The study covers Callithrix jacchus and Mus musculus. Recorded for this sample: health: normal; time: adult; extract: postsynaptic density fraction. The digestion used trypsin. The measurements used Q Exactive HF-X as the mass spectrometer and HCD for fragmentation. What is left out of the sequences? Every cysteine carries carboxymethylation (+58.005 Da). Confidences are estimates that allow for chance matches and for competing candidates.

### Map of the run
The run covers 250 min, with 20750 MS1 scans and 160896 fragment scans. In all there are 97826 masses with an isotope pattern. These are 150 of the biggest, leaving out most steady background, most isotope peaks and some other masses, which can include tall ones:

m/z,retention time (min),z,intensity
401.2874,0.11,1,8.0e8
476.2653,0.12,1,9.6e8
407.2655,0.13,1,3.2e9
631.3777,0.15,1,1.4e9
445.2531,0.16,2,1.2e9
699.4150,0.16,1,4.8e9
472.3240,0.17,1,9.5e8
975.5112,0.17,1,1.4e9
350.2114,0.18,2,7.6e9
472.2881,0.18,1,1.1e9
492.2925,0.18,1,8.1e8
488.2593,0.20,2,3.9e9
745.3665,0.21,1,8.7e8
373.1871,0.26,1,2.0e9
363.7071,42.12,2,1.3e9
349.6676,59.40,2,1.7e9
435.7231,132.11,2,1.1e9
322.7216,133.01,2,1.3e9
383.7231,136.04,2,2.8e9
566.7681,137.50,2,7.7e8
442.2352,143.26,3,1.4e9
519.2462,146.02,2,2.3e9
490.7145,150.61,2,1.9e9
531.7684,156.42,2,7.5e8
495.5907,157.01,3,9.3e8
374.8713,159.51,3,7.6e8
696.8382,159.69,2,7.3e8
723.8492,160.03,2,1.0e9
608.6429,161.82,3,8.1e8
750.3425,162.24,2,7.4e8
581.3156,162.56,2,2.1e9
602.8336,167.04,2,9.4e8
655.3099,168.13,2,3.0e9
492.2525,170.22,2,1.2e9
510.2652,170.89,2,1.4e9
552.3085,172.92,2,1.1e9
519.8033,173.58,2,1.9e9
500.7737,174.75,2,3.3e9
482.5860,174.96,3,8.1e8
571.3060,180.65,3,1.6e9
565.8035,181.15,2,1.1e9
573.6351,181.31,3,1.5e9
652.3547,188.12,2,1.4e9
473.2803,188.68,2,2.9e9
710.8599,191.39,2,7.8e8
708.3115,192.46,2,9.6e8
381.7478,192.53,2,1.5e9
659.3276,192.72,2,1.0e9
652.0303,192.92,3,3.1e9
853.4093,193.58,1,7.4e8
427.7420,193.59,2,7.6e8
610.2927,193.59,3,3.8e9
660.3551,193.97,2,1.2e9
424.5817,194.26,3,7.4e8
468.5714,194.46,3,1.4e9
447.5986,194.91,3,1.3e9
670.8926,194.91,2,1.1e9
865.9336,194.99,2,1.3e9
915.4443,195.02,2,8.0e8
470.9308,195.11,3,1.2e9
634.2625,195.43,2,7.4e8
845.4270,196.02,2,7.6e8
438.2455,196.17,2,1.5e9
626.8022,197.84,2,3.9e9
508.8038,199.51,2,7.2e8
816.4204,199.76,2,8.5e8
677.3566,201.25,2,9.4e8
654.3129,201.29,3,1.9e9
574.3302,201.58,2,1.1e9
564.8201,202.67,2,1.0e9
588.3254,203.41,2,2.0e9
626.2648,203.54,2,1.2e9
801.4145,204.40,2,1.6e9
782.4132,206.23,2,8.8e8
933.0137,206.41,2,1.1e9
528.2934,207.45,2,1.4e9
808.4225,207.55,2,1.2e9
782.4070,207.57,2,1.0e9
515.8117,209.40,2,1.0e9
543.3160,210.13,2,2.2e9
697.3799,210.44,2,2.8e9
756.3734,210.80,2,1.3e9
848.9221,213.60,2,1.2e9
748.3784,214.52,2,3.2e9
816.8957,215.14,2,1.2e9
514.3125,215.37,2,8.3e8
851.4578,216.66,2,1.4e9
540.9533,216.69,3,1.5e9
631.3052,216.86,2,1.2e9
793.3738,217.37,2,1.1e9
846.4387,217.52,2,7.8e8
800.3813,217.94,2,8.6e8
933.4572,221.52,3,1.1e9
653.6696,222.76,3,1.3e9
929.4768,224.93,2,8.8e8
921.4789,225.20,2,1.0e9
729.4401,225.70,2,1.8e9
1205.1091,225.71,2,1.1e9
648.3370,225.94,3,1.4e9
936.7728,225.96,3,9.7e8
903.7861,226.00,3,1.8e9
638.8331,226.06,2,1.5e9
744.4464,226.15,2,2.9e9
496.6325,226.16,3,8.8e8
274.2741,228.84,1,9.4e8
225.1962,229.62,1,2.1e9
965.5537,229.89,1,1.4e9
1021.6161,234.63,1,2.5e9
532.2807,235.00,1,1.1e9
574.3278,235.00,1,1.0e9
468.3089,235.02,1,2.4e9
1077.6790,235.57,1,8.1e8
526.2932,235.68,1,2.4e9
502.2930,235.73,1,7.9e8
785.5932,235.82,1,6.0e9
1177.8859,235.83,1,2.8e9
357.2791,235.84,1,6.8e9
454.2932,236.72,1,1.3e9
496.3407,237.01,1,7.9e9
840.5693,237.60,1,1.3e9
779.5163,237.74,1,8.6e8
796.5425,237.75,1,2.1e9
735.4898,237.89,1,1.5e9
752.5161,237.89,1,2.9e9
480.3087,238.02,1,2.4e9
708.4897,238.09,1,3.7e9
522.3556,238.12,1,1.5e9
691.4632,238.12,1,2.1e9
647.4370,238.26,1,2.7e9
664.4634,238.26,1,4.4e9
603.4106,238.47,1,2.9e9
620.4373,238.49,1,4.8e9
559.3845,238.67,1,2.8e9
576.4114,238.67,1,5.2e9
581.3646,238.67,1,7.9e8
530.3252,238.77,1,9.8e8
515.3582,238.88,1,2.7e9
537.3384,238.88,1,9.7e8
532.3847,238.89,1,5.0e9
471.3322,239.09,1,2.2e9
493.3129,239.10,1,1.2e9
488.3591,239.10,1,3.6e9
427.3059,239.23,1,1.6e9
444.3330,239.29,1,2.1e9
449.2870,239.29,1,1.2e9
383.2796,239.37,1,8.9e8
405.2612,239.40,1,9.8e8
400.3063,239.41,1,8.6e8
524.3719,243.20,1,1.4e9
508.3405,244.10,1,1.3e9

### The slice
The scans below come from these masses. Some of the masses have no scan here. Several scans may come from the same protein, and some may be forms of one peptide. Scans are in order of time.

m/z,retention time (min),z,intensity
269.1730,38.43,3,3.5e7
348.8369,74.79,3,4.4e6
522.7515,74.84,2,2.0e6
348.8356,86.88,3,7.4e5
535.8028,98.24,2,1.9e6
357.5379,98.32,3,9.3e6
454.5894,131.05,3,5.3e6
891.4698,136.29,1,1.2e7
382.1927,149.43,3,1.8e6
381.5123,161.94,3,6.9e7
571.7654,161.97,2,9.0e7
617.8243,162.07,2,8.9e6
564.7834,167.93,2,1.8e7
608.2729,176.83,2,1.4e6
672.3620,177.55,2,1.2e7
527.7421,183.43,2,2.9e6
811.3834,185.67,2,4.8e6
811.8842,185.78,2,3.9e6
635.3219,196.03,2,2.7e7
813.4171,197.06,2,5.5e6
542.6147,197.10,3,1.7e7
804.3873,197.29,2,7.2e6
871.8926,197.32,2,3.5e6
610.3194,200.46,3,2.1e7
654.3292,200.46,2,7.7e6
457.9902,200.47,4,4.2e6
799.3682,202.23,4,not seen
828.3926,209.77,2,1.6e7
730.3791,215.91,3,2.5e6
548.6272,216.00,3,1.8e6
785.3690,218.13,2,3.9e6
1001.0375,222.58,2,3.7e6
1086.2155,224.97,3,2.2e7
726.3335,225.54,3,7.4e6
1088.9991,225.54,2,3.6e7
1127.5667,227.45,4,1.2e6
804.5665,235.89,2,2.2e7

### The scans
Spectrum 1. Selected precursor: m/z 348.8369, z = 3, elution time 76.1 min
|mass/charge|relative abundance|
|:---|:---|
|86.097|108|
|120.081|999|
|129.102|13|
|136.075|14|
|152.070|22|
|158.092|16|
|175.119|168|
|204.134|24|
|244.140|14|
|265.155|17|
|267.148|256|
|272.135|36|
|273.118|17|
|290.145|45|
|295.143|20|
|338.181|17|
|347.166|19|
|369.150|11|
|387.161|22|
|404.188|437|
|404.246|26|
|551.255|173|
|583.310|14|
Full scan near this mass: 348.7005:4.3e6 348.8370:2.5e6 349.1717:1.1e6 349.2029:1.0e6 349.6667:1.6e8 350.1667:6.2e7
Annotation: y1 175.119; y2 338.181; y1-17 158.092; imm L/I 86.097; imm Y 136.075
Matches:
1. CHTPPLYR - 0.90
Source protein: Large ribosomal subunit protein eL20 (Rpl18a, P62717, Mus musculus)

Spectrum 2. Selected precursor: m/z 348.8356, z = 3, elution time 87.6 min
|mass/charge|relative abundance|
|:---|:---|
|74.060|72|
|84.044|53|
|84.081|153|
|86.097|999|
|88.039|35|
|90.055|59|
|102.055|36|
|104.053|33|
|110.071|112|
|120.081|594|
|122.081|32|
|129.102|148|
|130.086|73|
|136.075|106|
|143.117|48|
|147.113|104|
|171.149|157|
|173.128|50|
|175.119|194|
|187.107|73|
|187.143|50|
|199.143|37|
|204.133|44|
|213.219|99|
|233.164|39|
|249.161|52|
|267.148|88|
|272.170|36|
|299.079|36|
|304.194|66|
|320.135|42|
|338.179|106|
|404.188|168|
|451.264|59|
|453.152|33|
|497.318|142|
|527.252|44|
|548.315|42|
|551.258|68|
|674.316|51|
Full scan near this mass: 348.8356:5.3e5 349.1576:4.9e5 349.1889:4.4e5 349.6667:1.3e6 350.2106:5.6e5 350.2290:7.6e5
Annotation: y1 175.119; y2 338.179; y3 451.264; y4 548.315; b2 299.079; imm T 74.060; imm L/I 86.097; imm H 110.071; imm Y 136.075
Matches:
1. CHTPPLYR - 0.98
Source protein: Large ribosomal subunit protein eL20 (Rpl18a, P62717, Mus musculus)

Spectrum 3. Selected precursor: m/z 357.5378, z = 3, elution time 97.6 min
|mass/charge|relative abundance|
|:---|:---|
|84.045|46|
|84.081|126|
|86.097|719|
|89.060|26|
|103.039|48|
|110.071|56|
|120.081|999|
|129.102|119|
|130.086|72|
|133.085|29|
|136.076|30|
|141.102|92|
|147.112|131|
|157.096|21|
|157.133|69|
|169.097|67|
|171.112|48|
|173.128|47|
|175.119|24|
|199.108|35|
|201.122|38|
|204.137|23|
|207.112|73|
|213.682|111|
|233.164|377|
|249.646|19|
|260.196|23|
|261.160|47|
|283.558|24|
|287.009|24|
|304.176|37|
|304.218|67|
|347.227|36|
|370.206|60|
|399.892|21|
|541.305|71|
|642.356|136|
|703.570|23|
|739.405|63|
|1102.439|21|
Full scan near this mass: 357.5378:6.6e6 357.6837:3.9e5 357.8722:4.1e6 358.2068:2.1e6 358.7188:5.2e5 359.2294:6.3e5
Annotation: y1 147.112; y2 260.196; y3 347.227; y5 541.305; y6 642.356; y7 739.405; y7^2 370.206; b2 261.160; y1-18 129.102; y1-17 130.086; a2 233.164; int(AP-28) 141.102; int(AP) 169.097; int(PT-28) 171.112; int(SL-28) 173.128; int(PT) 199.108; int(SL) 201.122; imm K-17 84.081; imm L/I 86.097; imm H 110.071; imm F 120.081
Matches:
1. FIAPTGHSLK - 0.99
Source protein: Septin (SEPT11, U3EPD7) (or a close relative)

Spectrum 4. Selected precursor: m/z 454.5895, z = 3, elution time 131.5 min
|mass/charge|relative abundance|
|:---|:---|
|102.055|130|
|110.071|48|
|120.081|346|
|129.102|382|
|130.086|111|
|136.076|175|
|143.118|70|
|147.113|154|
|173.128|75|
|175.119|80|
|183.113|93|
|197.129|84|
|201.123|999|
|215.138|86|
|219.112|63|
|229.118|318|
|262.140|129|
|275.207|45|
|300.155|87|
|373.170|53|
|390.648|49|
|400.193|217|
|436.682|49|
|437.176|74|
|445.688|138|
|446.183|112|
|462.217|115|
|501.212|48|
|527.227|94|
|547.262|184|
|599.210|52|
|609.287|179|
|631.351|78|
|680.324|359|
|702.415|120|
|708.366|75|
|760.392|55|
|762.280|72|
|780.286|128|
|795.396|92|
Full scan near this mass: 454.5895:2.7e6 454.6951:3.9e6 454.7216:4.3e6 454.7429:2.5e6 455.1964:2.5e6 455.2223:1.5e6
Annotation: y1 147.113; y2 275.207; y6 702.415; b3 400.193; b4 547.262; y1-18 129.102; y1-17 130.086; imm E 102.055; imm F 120.081
Matches:
1. RNEFLGELQKK - 0.99
Source protein: Septin (SEPT11, U3EPD7) (or a close relative)
Likely also present: DLAFAEDK/2 at m/z 454.72, with b2 229.118; y2 262.140; b3 300.155; y4 462.217; y5 609.287; y6 680.324

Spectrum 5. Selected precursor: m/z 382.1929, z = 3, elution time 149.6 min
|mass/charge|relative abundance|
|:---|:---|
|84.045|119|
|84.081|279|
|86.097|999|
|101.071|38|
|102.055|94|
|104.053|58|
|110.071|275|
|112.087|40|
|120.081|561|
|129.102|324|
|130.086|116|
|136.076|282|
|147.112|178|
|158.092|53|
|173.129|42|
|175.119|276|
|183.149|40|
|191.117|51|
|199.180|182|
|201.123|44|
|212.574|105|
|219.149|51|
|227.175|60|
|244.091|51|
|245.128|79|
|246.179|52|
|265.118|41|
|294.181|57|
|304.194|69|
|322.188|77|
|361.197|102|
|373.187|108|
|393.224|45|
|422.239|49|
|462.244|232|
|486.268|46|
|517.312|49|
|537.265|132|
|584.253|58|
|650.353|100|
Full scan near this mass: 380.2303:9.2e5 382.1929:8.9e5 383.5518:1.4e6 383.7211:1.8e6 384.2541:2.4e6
Annotation: y1 175.119; y2 361.197; y3 462.244; b6 584.253; y1-17 158.092; imm Q-17 84.045; imm Q 101.071; imm H 110.071; imm R-17 112.087; imm F 120.081
Matches:
1. GGHQFGVTWR - 0.90
Source protein: Small ribosomal subunit protein mS39 (PTCD3, F7DQG3)

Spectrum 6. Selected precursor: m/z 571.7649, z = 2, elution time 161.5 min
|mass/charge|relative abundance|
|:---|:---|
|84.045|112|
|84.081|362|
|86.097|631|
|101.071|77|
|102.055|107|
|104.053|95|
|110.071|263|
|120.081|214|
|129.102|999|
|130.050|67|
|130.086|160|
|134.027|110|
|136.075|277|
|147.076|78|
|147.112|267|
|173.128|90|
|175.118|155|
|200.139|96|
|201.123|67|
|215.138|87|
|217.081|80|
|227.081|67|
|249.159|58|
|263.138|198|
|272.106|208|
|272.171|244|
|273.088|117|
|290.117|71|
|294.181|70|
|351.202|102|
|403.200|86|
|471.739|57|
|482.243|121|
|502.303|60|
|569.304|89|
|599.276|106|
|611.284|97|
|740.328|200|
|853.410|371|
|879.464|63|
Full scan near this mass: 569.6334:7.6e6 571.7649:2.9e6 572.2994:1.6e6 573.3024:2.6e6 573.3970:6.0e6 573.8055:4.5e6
Annotation: y1 147.112; y2 294.181; y3 351.202; y4 482.243; y5 611.284; y6 740.328; y7 853.410; b2 290.117; b3 403.200; y1-18 129.102; y1-17 130.086; b2-18 272.106; b2-17 273.088; a1 134.027; imm E-18 84.045; imm K-17 84.081; imm L/I 86.097; imm E 102.055; imm M 104.053; imm F 120.081
Matches:
1. CKLEEMGFK - 0.99
Source protein: Septin (SEPT11, U3EPD7) (or a close relative)

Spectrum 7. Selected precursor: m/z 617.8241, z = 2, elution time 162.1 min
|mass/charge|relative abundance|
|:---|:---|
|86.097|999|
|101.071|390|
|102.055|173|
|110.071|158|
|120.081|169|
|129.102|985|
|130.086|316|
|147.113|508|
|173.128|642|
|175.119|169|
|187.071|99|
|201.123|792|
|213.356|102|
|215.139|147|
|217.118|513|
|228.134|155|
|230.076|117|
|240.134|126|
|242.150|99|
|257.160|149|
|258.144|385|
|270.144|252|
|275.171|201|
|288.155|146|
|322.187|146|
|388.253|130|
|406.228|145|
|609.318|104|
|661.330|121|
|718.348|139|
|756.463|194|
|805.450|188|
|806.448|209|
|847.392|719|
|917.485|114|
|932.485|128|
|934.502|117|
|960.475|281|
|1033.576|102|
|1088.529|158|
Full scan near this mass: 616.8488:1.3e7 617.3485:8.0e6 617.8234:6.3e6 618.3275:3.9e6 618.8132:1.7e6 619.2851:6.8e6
Annotation: y1 147.113; y2 275.171; y3 388.253; b5 661.330; b6 718.348; b7 847.392; b8 960.475; b9 1088.529; y1-18 129.102; y1-17 130.086; y2-18 257.160; y2-17 258.144; a8 932.485; p-17^2 609.318; imm L/I 86.097; imm Q 101.071; imm E 102.055; imm F 120.081
Matches:
1. RN[+0.9840]EFLGELQK - 0.95
Source protein: Septin (SEPT11, U3EPD7) (or a close relative)

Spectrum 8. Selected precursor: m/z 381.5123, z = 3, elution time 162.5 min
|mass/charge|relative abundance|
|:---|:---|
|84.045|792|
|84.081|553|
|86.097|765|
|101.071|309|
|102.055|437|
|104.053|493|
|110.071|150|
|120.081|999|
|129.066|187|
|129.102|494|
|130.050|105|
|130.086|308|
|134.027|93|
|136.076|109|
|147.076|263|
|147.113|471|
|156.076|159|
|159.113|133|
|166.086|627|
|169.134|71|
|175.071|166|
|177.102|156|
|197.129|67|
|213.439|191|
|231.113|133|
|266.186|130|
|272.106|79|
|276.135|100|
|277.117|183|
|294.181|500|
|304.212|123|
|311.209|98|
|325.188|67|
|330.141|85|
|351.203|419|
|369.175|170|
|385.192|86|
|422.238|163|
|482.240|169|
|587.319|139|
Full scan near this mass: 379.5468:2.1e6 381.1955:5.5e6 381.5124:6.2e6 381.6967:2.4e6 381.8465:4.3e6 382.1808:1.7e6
The same neutral mass as scan 6, at another charge. Recurring here: scan 6's y1, y2, y3 and y4.
Annotation: y1 147.113; y2 294.181; y3 351.203; y4 482.240; y1-18 129.102; y1-17 130.086; b2-18 272.106; b3-18 385.192; a1 134.027; imm E-18 84.045; imm K-17 84.081; imm L/I 86.097; imm E 102.055; imm M 104.053; imm F 120.081
Matches:
1. CKLEEMGFK - 0.98
Source protein: Septin (SEPT11, U3EPD7) (or a close relative)

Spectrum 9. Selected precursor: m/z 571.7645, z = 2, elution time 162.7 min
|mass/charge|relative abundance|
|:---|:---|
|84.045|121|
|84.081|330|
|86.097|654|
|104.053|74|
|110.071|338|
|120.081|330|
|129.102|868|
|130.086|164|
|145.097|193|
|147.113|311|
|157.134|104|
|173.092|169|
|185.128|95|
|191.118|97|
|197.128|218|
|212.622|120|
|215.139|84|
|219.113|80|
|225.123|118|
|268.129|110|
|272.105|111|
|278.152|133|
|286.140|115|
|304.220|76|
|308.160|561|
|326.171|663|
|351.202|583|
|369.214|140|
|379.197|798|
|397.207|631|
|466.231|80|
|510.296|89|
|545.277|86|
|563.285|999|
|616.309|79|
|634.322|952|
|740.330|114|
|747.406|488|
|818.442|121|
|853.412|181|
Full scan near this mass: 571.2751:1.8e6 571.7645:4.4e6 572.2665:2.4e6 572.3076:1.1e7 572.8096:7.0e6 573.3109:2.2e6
Same precursor as scan 6. The peaks in common include that scan's y1, y3, y6 and y7.
Annotation: y1 147.113; y3 351.202; y6 740.330; y7 853.412; y1-18 129.102; y1-17 130.086; b2-18 272.105; imm E-18 84.045; imm K-17 84.081; imm L/I 86.097; imm M 104.053; imm F 120.081
Matches:
1. CKLEEMGFK - 0.99
Source protein: Septin (SEPT11, U3EPD7) (or a close relative)

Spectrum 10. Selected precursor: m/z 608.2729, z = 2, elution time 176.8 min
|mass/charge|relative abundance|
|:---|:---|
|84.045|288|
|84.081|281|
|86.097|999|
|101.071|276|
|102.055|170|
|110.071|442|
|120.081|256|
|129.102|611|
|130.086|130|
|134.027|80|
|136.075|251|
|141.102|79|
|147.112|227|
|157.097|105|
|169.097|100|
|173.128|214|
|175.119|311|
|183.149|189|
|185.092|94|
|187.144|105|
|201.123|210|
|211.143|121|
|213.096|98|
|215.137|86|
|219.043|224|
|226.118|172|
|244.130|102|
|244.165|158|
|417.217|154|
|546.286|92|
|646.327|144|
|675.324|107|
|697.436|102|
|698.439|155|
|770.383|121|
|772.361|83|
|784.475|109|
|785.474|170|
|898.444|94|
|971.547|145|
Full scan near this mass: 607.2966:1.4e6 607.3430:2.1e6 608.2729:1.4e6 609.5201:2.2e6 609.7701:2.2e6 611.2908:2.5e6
Annotation: y1 175.119; y6 770.383; y7 898.444; b2 219.043; a1 134.027; imm Q-17 84.045; imm Q 101.071; imm F 120.081; imm Y 136.075
Matches:
1. CGVQSFYTPR - 0.90
Source protein: Centromere protein V (Cenpv, Q9CXS4, Mus musculus)

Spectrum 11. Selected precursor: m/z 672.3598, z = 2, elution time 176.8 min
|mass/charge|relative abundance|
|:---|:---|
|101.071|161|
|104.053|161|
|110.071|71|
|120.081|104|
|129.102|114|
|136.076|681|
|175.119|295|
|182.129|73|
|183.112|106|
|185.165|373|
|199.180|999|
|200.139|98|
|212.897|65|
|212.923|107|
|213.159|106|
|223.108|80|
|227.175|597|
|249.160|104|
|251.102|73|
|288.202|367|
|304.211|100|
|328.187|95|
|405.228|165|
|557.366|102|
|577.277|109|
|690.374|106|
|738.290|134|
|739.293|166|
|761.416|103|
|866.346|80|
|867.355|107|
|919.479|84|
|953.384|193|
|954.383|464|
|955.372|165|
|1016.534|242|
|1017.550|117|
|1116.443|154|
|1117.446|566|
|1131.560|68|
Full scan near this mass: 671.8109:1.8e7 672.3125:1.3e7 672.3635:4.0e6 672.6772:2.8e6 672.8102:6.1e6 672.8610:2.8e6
Annotation: y1 175.119; y2 288.202; y6 690.374; y7 761.416; y9 919.479; y10 1016.534; y11 1131.560; b2 213.159; b3 328.187; a2 185.165
Matches:
1. VIDPGTATSVDLR - 0.99
Source protein: T-complex protein 1 subunit delta (CCT4, F7A7J9)
Likely also present: ILYSQCGDVMR/2 at m/z 671.81, with b2 227.175; y3 405.228; y5 577.277; y6 738.290; y7 866.346; y8 953.384; y9 1116.443

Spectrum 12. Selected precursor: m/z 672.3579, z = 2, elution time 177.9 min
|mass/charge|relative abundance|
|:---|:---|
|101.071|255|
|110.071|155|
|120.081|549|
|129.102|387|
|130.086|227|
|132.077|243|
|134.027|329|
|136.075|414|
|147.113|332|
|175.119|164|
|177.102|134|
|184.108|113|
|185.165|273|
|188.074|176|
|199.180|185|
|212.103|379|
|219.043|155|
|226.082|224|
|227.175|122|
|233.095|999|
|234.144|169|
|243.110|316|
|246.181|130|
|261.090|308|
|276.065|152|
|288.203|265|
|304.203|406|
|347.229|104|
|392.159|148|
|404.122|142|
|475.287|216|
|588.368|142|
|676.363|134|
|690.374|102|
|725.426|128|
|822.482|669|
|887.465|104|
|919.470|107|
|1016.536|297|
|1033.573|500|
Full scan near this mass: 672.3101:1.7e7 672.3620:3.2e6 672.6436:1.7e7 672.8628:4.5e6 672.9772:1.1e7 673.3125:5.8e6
The same precursor as scan 11. The peaks in common include that scan's y1, y2, y6 and y10.
Annotation: y1 175.119; y2 288.203; y6 690.374; y10 1016.536; a2 185.165
Matches:
1. VIDPGTATSVDLR - 0.90
Source protein: T-complex protein 1 subunit delta (CCT4, F7A7J9)

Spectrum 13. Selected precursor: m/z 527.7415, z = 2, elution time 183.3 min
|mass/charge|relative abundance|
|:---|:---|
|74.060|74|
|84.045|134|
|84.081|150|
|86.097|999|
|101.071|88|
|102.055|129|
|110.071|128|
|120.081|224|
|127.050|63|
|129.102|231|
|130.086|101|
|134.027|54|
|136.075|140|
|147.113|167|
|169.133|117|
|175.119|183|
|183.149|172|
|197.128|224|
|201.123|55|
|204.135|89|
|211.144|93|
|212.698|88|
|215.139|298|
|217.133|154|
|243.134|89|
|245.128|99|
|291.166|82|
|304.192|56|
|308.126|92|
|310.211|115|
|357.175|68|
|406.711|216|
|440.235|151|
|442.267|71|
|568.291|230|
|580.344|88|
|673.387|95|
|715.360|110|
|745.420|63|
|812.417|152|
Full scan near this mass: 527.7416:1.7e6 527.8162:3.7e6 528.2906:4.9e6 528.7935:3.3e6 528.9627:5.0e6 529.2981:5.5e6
Annotation: y1 147.113; y2 308.126; y4 568.291; y1-18 129.102; y1-17 130.086; a1 102.055; imm E-18 84.045; imm K-17 84.081; imm L/I 86.097; imm F 120.081
Matches:
1. EDIEFICK - 0.90
Source protein: T-complex protein 1 subunit delta (CCT4, F7A7J9)

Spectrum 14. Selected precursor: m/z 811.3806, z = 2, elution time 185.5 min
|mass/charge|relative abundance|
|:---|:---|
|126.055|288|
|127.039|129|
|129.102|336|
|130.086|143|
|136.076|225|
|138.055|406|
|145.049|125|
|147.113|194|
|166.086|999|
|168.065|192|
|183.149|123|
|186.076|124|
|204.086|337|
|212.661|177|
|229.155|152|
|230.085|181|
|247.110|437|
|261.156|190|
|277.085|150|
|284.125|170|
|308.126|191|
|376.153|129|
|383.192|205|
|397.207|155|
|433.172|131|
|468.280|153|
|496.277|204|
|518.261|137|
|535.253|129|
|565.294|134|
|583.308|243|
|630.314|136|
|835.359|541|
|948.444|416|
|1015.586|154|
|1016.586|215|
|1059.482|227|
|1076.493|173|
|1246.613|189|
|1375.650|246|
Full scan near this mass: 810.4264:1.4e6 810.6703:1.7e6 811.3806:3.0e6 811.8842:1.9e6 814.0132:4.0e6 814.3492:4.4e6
Annotation: y1 147.113; y2 261.156; y4 535.253; y7 835.359; y8 948.444; y9 1076.493; y11 1246.613; y12 1375.650; b2 247.110; b3 376.153; b4 433.172; y1-18 129.102; y1-17 130.086; y9-17 1059.482
Matches:
1. VM[+15.9949]EGLQLGNECLNK - 0.99
Source protein: Charged multivesicular body protein 6 (CHMP6, U3BEI2)

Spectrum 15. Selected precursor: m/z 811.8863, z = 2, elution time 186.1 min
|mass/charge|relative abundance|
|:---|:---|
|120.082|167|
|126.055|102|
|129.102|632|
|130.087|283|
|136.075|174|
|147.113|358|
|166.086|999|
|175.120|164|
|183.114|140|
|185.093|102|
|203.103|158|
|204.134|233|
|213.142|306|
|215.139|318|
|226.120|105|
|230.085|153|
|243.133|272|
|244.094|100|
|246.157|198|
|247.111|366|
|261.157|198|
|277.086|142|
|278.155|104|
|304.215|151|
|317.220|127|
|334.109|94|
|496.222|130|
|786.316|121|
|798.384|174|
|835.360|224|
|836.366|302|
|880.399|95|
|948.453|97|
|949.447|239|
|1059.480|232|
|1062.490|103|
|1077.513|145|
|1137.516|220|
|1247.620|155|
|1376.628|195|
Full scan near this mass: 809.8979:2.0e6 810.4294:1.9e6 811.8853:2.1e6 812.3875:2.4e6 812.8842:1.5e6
Annotation: y1 147.113; y2 261.157; y7 835.360; y8 948.453; b2 247.111; y1-18 129.102; y1-17 130.087; y9-17 1059.480; b2-64 183.114; int(M[+15.9949]EG) 334.109; y7 isotope 836.366
Matches:
1. VM[+15.9949]EGLQLGNECLNK isolated at M+1 - 0.85
2. none of these - 0.15
Source protein: Charged multivesicular body protein 6 (CHMP6, U3BEI2)

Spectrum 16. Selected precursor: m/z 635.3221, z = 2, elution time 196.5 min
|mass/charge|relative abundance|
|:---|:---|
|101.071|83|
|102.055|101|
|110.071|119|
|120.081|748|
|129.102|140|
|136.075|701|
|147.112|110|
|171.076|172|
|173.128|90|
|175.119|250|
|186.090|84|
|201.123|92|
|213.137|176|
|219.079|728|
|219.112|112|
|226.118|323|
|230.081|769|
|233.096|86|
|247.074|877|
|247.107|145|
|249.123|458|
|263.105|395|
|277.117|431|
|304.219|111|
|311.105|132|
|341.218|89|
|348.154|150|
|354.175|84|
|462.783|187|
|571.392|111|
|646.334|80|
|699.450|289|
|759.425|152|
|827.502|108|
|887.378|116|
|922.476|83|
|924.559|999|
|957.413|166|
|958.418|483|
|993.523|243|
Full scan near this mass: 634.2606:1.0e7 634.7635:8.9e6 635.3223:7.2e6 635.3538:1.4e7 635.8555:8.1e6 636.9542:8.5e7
Annotation: y1 147.112; y5 646.334; y6 759.425; y8 993.523; b2 277.117; b3 348.154; y1-18 129.102; a2 249.123; imm Q 101.071; imm E 102.055; imm F 120.081; imm Y 136.075
Matches:
1. FEAYLQEELK - 0.85
2. none of these - 0.15
Source protein: Septin (SEPT11, U3EPD7) (or a close relative)

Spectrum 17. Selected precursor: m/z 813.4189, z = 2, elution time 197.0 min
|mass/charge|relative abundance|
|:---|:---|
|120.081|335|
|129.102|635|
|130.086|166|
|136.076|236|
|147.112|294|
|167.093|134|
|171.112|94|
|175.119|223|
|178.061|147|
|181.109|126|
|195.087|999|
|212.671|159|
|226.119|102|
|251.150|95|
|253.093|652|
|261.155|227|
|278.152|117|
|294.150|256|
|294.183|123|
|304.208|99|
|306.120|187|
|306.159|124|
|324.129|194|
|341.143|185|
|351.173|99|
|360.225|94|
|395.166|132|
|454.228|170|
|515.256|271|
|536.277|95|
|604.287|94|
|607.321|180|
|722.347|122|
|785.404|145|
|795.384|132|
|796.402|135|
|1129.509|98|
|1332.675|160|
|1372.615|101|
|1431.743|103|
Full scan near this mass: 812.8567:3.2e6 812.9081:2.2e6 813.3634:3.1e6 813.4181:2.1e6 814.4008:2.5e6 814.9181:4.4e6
Annotation: y1 147.112; y2 261.155; y3 360.225; y12 1332.675; y13 1431.743; b2 195.087; b4 351.173; y1-18 129.102; y1-17 130.086; b8-18 795.384; a2 167.093; int(PDQ) 341.143; int(LPDQ) 454.228; imm F 120.081
Matches:
1. GHVGFDSLPDQLVNK - 0.90
Source protein: Septin (SEPT11, U3EPD7) (or a close relative)

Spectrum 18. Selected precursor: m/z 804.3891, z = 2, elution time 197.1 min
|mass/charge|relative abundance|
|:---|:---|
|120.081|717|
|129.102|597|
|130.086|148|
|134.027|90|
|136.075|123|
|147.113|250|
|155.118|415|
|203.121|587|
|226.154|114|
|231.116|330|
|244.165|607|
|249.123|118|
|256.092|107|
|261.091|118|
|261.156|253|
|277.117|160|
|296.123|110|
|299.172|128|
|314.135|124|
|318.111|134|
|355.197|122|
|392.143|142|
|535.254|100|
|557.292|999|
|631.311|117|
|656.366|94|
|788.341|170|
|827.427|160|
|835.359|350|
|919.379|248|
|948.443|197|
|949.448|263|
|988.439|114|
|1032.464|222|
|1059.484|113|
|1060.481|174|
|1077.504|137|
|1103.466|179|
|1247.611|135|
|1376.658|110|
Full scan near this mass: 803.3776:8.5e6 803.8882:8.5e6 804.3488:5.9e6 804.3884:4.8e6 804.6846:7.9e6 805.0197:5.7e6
Annotation: y1 147.113; y2 261.156; y4 535.254; y7 835.359; y8 948.443; b2 231.116; y1-18 129.102; y1-17 130.086; y9-17 1059.484; a2 203.121; int(GLQ) 299.172; int(MEG) 318.111; y8 isotope 949.448; y9-17 isotope 1060.481
Matches:
1. VMEGLQLGNECLNK isolated at M+2 - 0.80
2. VMEGLQ[+0.9840]LGNECLNK isolated at M+1 - 0.10
Source protein: Charged multivesicular body protein 6 (CHMP6, U3BEI2)

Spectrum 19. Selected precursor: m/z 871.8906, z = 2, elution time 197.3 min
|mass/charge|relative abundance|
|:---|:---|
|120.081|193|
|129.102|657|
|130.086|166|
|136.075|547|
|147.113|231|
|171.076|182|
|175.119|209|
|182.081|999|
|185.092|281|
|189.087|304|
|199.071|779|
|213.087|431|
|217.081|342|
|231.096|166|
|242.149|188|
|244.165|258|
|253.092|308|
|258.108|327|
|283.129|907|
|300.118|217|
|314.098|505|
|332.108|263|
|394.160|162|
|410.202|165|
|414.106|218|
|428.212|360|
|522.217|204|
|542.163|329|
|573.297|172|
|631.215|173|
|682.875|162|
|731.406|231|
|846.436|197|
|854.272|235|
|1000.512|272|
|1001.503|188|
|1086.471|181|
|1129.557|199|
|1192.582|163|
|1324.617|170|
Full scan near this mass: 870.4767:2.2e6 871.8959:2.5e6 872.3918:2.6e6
Annotation: y1 182.081; y2 283.129; b2 217.081; b3 332.108; b6 631.215; y3-18 394.160; y4-18 522.217; b2-18 199.071; b3-18 314.098; a2 189.087; int(DP-28) 185.092; int(DP) 213.087; int(ET) 231.096; int(LQ) 242.149; int(QE) 258.108; int(PDS) 300.118; int(PDSK) 428.212; imm F 120.081; imm Y 136.075
Matches:
1. DTDPDSKPFSLQETY - 0.90
Source protein: Septin (SEPT11, U3EPD7) (or a close relative)

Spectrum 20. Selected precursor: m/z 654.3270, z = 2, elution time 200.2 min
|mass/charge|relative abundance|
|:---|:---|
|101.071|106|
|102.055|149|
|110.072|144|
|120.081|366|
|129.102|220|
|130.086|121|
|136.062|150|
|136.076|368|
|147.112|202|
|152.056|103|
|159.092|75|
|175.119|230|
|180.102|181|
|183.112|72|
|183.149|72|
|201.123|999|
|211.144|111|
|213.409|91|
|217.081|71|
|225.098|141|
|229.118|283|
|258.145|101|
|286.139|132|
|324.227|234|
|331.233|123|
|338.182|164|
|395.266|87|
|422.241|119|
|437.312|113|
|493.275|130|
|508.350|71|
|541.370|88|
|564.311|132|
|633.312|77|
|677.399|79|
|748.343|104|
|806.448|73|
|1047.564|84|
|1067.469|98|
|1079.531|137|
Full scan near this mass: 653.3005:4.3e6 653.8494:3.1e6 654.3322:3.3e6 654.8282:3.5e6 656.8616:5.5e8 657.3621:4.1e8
Annotation: y1 147.112; y3 422.241; y4 493.275; y5 564.311; y6 677.399; y7 806.448; y10 1079.531; b2 229.118; b3 286.139; y1-18 129.102; y1-17 130.086; a2 201.123; a3 258.145; int(SE) 217.081; imm Q 101.071; imm E 102.055; imm F 120.081
Matches:
1. DLGSEELAAFQK - 0.99
Source protein: Large ribosomal subunit protein uL11m (MRPL11, F7I4I1)

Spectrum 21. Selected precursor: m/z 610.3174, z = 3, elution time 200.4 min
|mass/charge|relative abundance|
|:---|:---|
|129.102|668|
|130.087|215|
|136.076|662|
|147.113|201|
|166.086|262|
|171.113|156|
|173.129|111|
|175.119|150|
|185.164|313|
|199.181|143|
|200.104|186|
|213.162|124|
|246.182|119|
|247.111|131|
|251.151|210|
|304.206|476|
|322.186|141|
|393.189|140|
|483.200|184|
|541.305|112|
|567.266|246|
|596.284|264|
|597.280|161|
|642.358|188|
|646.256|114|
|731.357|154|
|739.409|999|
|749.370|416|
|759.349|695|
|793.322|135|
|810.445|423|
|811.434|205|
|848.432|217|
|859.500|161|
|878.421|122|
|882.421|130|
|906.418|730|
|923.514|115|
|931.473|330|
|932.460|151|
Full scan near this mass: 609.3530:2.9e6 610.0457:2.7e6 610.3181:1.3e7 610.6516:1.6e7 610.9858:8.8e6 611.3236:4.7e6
Relative to scan 3, this peptide measures about 758.34 Da heavier. The peaks in common include that scan's y1, y5, y6 and y7.
Annotation: y1 147.113; y5 541.305; y6 642.358; y7 739.409; y8 810.445; b2 251.151; b3 322.186; b4 483.200; b5 596.284; b6 759.349; b7 906.418; y1-18 129.102; y1-17 130.087; a6 731.357; a7 878.421; int(PTGH) 393.189; imm Y 136.076
Matches:
1. IHACLYFIAPTGHSLK - 0.99
Source protein: Septin (SEPT11, U3EPD7)

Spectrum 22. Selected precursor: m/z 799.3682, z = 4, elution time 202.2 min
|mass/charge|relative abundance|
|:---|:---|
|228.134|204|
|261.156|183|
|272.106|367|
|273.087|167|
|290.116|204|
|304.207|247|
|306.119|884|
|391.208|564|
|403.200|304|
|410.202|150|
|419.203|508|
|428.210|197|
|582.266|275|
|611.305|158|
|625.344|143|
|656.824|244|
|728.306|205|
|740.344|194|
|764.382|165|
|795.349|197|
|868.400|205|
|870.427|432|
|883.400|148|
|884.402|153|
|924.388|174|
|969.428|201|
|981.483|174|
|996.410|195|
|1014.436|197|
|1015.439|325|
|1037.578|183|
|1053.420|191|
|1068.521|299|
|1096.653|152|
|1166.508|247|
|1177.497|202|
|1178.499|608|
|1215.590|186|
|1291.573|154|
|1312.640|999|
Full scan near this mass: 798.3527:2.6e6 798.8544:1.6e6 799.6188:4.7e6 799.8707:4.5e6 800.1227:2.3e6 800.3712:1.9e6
Annotation: y5 611.305; y6 740.344; y7 868.400; y8 981.483; y9 1068.521; y10 1215.590; y11 1312.640; y11^2 656.824; y13^2 764.382; y15^2 870.427; b2 290.116; b3 403.200; b8 996.410; b12^2 728.306; b2-18 272.106; b2-17 273.087; int(PDSK) 428.210
Matches:
1. CKLEEMGFKDTDPDSKPFSLQETYEAK - 0.90
Source protein: Septin (SEPT11, U3EPD7) (or a close relative)

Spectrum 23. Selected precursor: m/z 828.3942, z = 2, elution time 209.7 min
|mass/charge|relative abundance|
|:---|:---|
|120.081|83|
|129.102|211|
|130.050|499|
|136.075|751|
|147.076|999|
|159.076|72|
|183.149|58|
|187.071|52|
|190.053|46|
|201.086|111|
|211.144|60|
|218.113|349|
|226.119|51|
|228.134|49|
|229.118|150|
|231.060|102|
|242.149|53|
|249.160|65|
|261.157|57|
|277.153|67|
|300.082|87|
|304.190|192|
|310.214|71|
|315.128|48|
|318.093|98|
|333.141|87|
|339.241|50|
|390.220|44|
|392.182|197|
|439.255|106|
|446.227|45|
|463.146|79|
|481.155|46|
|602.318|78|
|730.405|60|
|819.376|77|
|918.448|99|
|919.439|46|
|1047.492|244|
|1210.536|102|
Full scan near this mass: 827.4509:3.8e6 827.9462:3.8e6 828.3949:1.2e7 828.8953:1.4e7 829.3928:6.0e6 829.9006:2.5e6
Annotation: y1 147.076; y2 218.113; y3 333.141; y4 446.227; b2 231.060; b3 318.093; b4 481.155; b7 819.376; b8 918.448; b9 1047.492; y1-17 130.050; y2-17 201.086; y3-18 315.128; b3-18 300.082; b4-18 463.146; int(DA-28) 159.076; int(PI-28) 183.149; int(DA) 187.071; int(PI) 211.144; int(VE) 229.118; int(YI-28) 249.160; int(YI) 277.153; int(PIV) 310.214; int(KPI) 339.241; int(VEY) 392.182; int(PIVE) 439.255; int(PIVEY) 602.318; imm Y 136.075
Matches:
1. DDSYKPIVEYIDAQ - 0.99
Source protein: Septin (SEPT11, U3EPD7)

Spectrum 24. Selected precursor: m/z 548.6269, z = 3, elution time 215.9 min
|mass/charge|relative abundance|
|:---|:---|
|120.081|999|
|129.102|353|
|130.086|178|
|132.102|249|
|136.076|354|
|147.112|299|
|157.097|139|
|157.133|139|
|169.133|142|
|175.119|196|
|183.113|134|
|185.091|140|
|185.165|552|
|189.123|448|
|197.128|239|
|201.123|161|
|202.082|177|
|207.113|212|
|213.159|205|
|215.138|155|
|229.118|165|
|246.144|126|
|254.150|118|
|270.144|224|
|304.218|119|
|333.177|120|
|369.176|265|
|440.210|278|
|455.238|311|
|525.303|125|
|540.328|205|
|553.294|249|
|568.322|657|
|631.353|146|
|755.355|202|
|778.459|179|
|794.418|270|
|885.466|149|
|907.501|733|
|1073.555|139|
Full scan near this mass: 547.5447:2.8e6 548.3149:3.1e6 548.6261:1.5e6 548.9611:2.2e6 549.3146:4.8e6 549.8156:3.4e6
Annotation: y1 147.112; y5 631.353; y9 1073.555; b2 197.128; y1-18 129.102; y1-17 130.086; b6-18 553.294; a2 169.133; imm F 120.081
Matches:
1. VPSSTVEEALHSFLK - 0.90
Source protein: Regulator of microtubule dynamics protein 2 (RMDN2, A0A5F4W7Q5)

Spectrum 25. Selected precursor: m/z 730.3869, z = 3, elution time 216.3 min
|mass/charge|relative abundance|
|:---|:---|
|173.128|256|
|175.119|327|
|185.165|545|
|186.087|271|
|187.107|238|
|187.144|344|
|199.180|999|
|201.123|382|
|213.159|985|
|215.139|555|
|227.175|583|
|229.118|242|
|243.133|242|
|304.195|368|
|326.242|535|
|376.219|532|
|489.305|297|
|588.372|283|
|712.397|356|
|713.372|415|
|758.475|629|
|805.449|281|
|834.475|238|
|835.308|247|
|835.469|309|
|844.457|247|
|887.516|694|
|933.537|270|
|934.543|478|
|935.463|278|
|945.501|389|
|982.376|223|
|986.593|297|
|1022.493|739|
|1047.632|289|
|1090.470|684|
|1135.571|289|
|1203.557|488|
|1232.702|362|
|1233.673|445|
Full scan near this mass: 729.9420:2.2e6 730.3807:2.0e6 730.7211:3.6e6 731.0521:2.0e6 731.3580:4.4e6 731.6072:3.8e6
Annotation: y3 376.219; y4 489.305; y5 588.372; y7 758.475; y8 887.516; y9 986.593; b10 1090.470; b11 1203.557; int(LVL) 326.242
Matches:
1. KLGGTIDDCELVEGLVLTQK - 0.90
Source protein: T-complex protein 1 subunit delta (CCT4, F7A7J9)

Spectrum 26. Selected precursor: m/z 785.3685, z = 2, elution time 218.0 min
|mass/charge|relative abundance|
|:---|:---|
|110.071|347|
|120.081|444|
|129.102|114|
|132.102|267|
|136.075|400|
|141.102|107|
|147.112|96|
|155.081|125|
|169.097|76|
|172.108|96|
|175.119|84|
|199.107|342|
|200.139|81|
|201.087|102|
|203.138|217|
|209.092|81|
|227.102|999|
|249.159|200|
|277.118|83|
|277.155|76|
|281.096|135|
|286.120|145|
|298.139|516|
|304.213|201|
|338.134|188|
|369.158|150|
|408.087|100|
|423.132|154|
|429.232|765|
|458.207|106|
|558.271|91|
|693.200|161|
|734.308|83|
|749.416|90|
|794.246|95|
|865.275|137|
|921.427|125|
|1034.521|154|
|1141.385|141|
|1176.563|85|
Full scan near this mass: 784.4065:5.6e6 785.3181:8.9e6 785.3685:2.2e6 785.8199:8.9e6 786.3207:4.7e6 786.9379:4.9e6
Annotation: y1 147.112; y9 921.427; y10 1034.521; b3 423.132; y1-18 129.102; a2 281.096; imm F 120.081
Matches:
1. CFNILCVGETGLGK - 0.35
2. CFNILCVGETGIGK - 0.35
3. none of these - 0.30
Source protein: Septin (SEPT11, U3EPD7) (or a close relative), if the peptide is right

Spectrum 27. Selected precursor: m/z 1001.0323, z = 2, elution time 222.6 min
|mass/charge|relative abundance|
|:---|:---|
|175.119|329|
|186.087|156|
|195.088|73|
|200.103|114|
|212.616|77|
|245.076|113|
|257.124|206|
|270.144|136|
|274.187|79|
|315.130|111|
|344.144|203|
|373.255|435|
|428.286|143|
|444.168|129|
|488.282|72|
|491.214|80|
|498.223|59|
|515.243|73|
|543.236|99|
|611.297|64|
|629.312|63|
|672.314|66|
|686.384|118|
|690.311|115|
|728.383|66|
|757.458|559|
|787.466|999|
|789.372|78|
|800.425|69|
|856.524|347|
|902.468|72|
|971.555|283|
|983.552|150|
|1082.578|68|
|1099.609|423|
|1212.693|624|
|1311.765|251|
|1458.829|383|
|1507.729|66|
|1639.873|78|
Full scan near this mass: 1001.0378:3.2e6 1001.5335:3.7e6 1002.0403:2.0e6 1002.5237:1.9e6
Annotation: y1 175.119; y2 274.187; y3 373.255; y7 757.458; y8 856.524; y9 971.555; y10 1099.609; y11 1212.693; y12 1311.765; y13 1458.829; b2 200.103; b3 315.130; b4 444.168; b5 543.236; b6 690.311; b7 789.372; b8 902.468; y10-17 1082.578; a5 515.243; int(DE) 245.076; int(DEV) 344.144; int(DEVF) 491.214
Matches:
1. AQDEVFVLQDVPLSSVVR - 0.99
Source protein: Large ribosomal subunit protein uL11m (MRPL11, F7I4I1)

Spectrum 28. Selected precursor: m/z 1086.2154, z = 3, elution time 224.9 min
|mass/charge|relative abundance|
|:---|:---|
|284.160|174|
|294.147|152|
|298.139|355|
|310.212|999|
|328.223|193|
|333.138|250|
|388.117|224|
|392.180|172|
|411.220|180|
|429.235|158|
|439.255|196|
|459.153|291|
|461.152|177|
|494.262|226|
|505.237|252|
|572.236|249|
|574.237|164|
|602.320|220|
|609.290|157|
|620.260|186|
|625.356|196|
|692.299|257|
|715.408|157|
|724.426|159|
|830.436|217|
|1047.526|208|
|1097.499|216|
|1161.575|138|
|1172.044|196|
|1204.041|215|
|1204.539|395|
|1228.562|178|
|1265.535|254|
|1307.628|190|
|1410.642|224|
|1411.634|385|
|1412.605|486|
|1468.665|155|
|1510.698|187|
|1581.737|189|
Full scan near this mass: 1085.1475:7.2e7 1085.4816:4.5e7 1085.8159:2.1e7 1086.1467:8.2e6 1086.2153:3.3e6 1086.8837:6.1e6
Annotation: y3 333.138; y5 609.290; y9 1047.526; y23^2 1307.628; b3 328.223; b3-18 310.212; b6-18 625.356; b7-18 724.426; int(VEY) 392.180; int(PIVE) 439.255
Matches:
1. LTIVDTVGFGDQINKDDSYKPIVEYIDAQ - 0.60
2. none of these - 0.40
Source protein: Septin (SEPT11, U3EPD7), if the peptide is right

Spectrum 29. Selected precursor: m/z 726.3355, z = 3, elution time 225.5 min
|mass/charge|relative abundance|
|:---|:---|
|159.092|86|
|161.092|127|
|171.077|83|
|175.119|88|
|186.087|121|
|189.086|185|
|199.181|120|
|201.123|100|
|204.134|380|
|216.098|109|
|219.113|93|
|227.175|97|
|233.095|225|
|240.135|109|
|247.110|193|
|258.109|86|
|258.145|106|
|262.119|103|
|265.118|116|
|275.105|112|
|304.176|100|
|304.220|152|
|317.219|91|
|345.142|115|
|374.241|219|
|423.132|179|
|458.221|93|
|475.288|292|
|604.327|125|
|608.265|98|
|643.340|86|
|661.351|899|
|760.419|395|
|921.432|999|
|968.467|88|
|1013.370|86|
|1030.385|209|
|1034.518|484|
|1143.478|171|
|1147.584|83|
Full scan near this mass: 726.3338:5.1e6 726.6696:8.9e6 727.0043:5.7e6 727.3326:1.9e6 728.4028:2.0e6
Annotation: y2 204.134; y3 317.219; y4 374.241; y5 475.288; y6 604.327; y7 661.351; y8 760.419; y9 921.432; y10 1034.518; y11 1147.584; b2 189.086; b6 608.265; b9 1030.385; b10 1143.478; y7-18 643.340; b2-18 171.077; b3-18 258.109; b9-17 1013.370; a2 161.092; int(QG) 186.087; int(IL-28) 199.181; int(SQ) 216.098; int(IL) 227.175; int(LC-28) 247.110; int(FN) 262.119; int(LC) 275.105; int(GETG) 345.142; int(CFN) 423.132
Matches:
1. STSQGFCFNILCVGETGIGK - 0.99
Source protein: Septin (SEPT11, U3EPD7)

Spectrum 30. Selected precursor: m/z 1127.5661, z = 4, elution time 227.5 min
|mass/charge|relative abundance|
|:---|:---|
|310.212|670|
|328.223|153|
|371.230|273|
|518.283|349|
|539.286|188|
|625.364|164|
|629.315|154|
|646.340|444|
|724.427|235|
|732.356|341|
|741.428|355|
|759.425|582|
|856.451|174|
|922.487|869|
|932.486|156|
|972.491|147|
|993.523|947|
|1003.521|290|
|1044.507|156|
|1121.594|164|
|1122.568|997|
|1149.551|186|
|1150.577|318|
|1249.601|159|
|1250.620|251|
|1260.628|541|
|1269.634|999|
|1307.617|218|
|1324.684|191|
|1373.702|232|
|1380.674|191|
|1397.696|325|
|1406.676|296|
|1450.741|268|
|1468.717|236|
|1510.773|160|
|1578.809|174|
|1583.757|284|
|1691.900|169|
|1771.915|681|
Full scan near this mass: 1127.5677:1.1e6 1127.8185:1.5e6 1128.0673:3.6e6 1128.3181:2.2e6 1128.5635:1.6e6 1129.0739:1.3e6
Compared with scan 16, the neutral mass is about 3237.61 Da heavier. Recurring here: that scan's y5, y6 and y8.
Annotation: y4 518.283; y5 646.340; y6 759.425; y7 922.487; y8 993.523; y9 1122.568; y10 1269.634; y11 1397.696; y13 1583.757; y17^2 1044.507; b3 328.223; b24^2 1324.684; y3-18 371.230; y5-17 629.315; y11-17 1380.674; b3-18 310.212; b7-18 724.427
Matches:
1. LTIVDTVGFGDQINKDDSYKPIVEYIDAQFEAYLQEELK - 0.90
Source protein: Septin (SEPT11, U3EPD7)

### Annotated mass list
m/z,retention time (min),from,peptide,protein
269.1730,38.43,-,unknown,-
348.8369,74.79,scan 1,CHTPPLYR,Rpl18a
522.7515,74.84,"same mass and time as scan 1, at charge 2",CHTPPLYR,Rpl18a
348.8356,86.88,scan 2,CHTPPLYR,Rpl18a
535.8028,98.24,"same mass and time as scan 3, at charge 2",FIAPTGHSLK,SEPT11 (or a close relative)
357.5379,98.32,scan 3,FIAPTGHSLK,SEPT11 (or a close relative)
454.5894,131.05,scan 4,RNEFLGELQKK,SEPT11 (or a close relative)
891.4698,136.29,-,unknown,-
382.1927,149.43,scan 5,GGHQFGVTWR,PTCD3
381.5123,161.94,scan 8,CKLEEMGFK,SEPT11 (or a close relative)
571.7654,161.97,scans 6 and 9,CKLEEMGFK,SEPT11 (or a close relative)
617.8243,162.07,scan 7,RN[+0.9840]EFLGELQK,SEPT11 (or a close relative)
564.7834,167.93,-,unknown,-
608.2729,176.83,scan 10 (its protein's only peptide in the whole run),CGVQSFYTPR,Cenpv (rests on one peptide)
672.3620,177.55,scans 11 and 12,VIDPGTATSVDLR,CCT4
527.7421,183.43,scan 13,EDIEFICK,CCT4
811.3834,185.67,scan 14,VM[+15.9949]EGLQLGNECLNK,CHMP6
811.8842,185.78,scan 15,VM[+15.9949]EGLQLGNECLNK isolated at M+1,CHMP6
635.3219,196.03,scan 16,FEAYLQEELK,SEPT11 (or a close relative)
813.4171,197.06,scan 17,GHVGFDSLPDQLVNK,SEPT11 (or a close relative)
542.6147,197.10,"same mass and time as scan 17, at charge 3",GHVGFDSLPDQLVNK,SEPT11 (or a close relative)
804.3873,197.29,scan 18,VMEGLQLGNECLNK isolated at M+2 (uncertain),CHMP6
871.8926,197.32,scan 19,DTDPDSKPFSLQETY,SEPT11 (or a close relative)
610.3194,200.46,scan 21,IHACLYFIAPTGHSLK,SEPT11
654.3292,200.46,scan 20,DLGSEELAAFQK,MRPL11
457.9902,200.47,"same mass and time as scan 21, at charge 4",IHACLYFIAPTGHSLK,SEPT11
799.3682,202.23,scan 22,CKLEEMGFKDTDPDSKPFSLQETYEAK,SEPT11 (or a close relative)
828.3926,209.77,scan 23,DDSYKPIVEYIDAQ,SEPT11
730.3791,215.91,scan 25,KLGGTIDDCELVEGLVLTQK,CCT4
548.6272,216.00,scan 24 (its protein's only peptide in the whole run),VPSSTVEEALHSFLK,RMDN2 (rests on one peptide)
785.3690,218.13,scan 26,CFNILCVGETGLGK (only a guess),"SEPT11 (or a close relative), if the peptide is right"
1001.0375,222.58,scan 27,AQDEVFVLQDVPLSSVVR,MRPL11
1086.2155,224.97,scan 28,LTIVDTVGFGDQINKDDSYKPIVEYIDAQ (uncertain),"SEPT11, if the peptide is right"
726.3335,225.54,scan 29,STSQGFCFNILCVGETGIGK,SEPT11
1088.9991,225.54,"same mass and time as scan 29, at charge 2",STSQGFCFNILCVGETGIGK,SEPT11
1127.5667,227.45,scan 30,LTIVDTVGFGDQINKDDSYKPIVEYIDAQFEAYLQEELK,SEPT11
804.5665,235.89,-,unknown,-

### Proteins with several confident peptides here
- Scans 3, 4, 6, 7, 8, 9, 16, 17, 19, 21, 22, 23, 29 and 30: 12 peptides of Septin (SEPT11, U3EPD7). These scans cover residues 20-54, 96-134, 147-162 and 300-337 of its 429 residues. 8 of the peptides could also come from a close relative. Scans 26 and 28 may belong here too.
- Scans 11, 12, 13 and 25: 3 peptides of T-complex protein 1 subunit delta (CCT4, F7A7J9). These scans cover residues 194-206, 213-232 and 331-338 of its 542 residues.
- Scans 20 and 27: 2 peptides of Large ribosomal subunit protein uL11m (MRPL11, F7I4I1). These scans cover residues 128-145 and 161-172 of its 195 residues.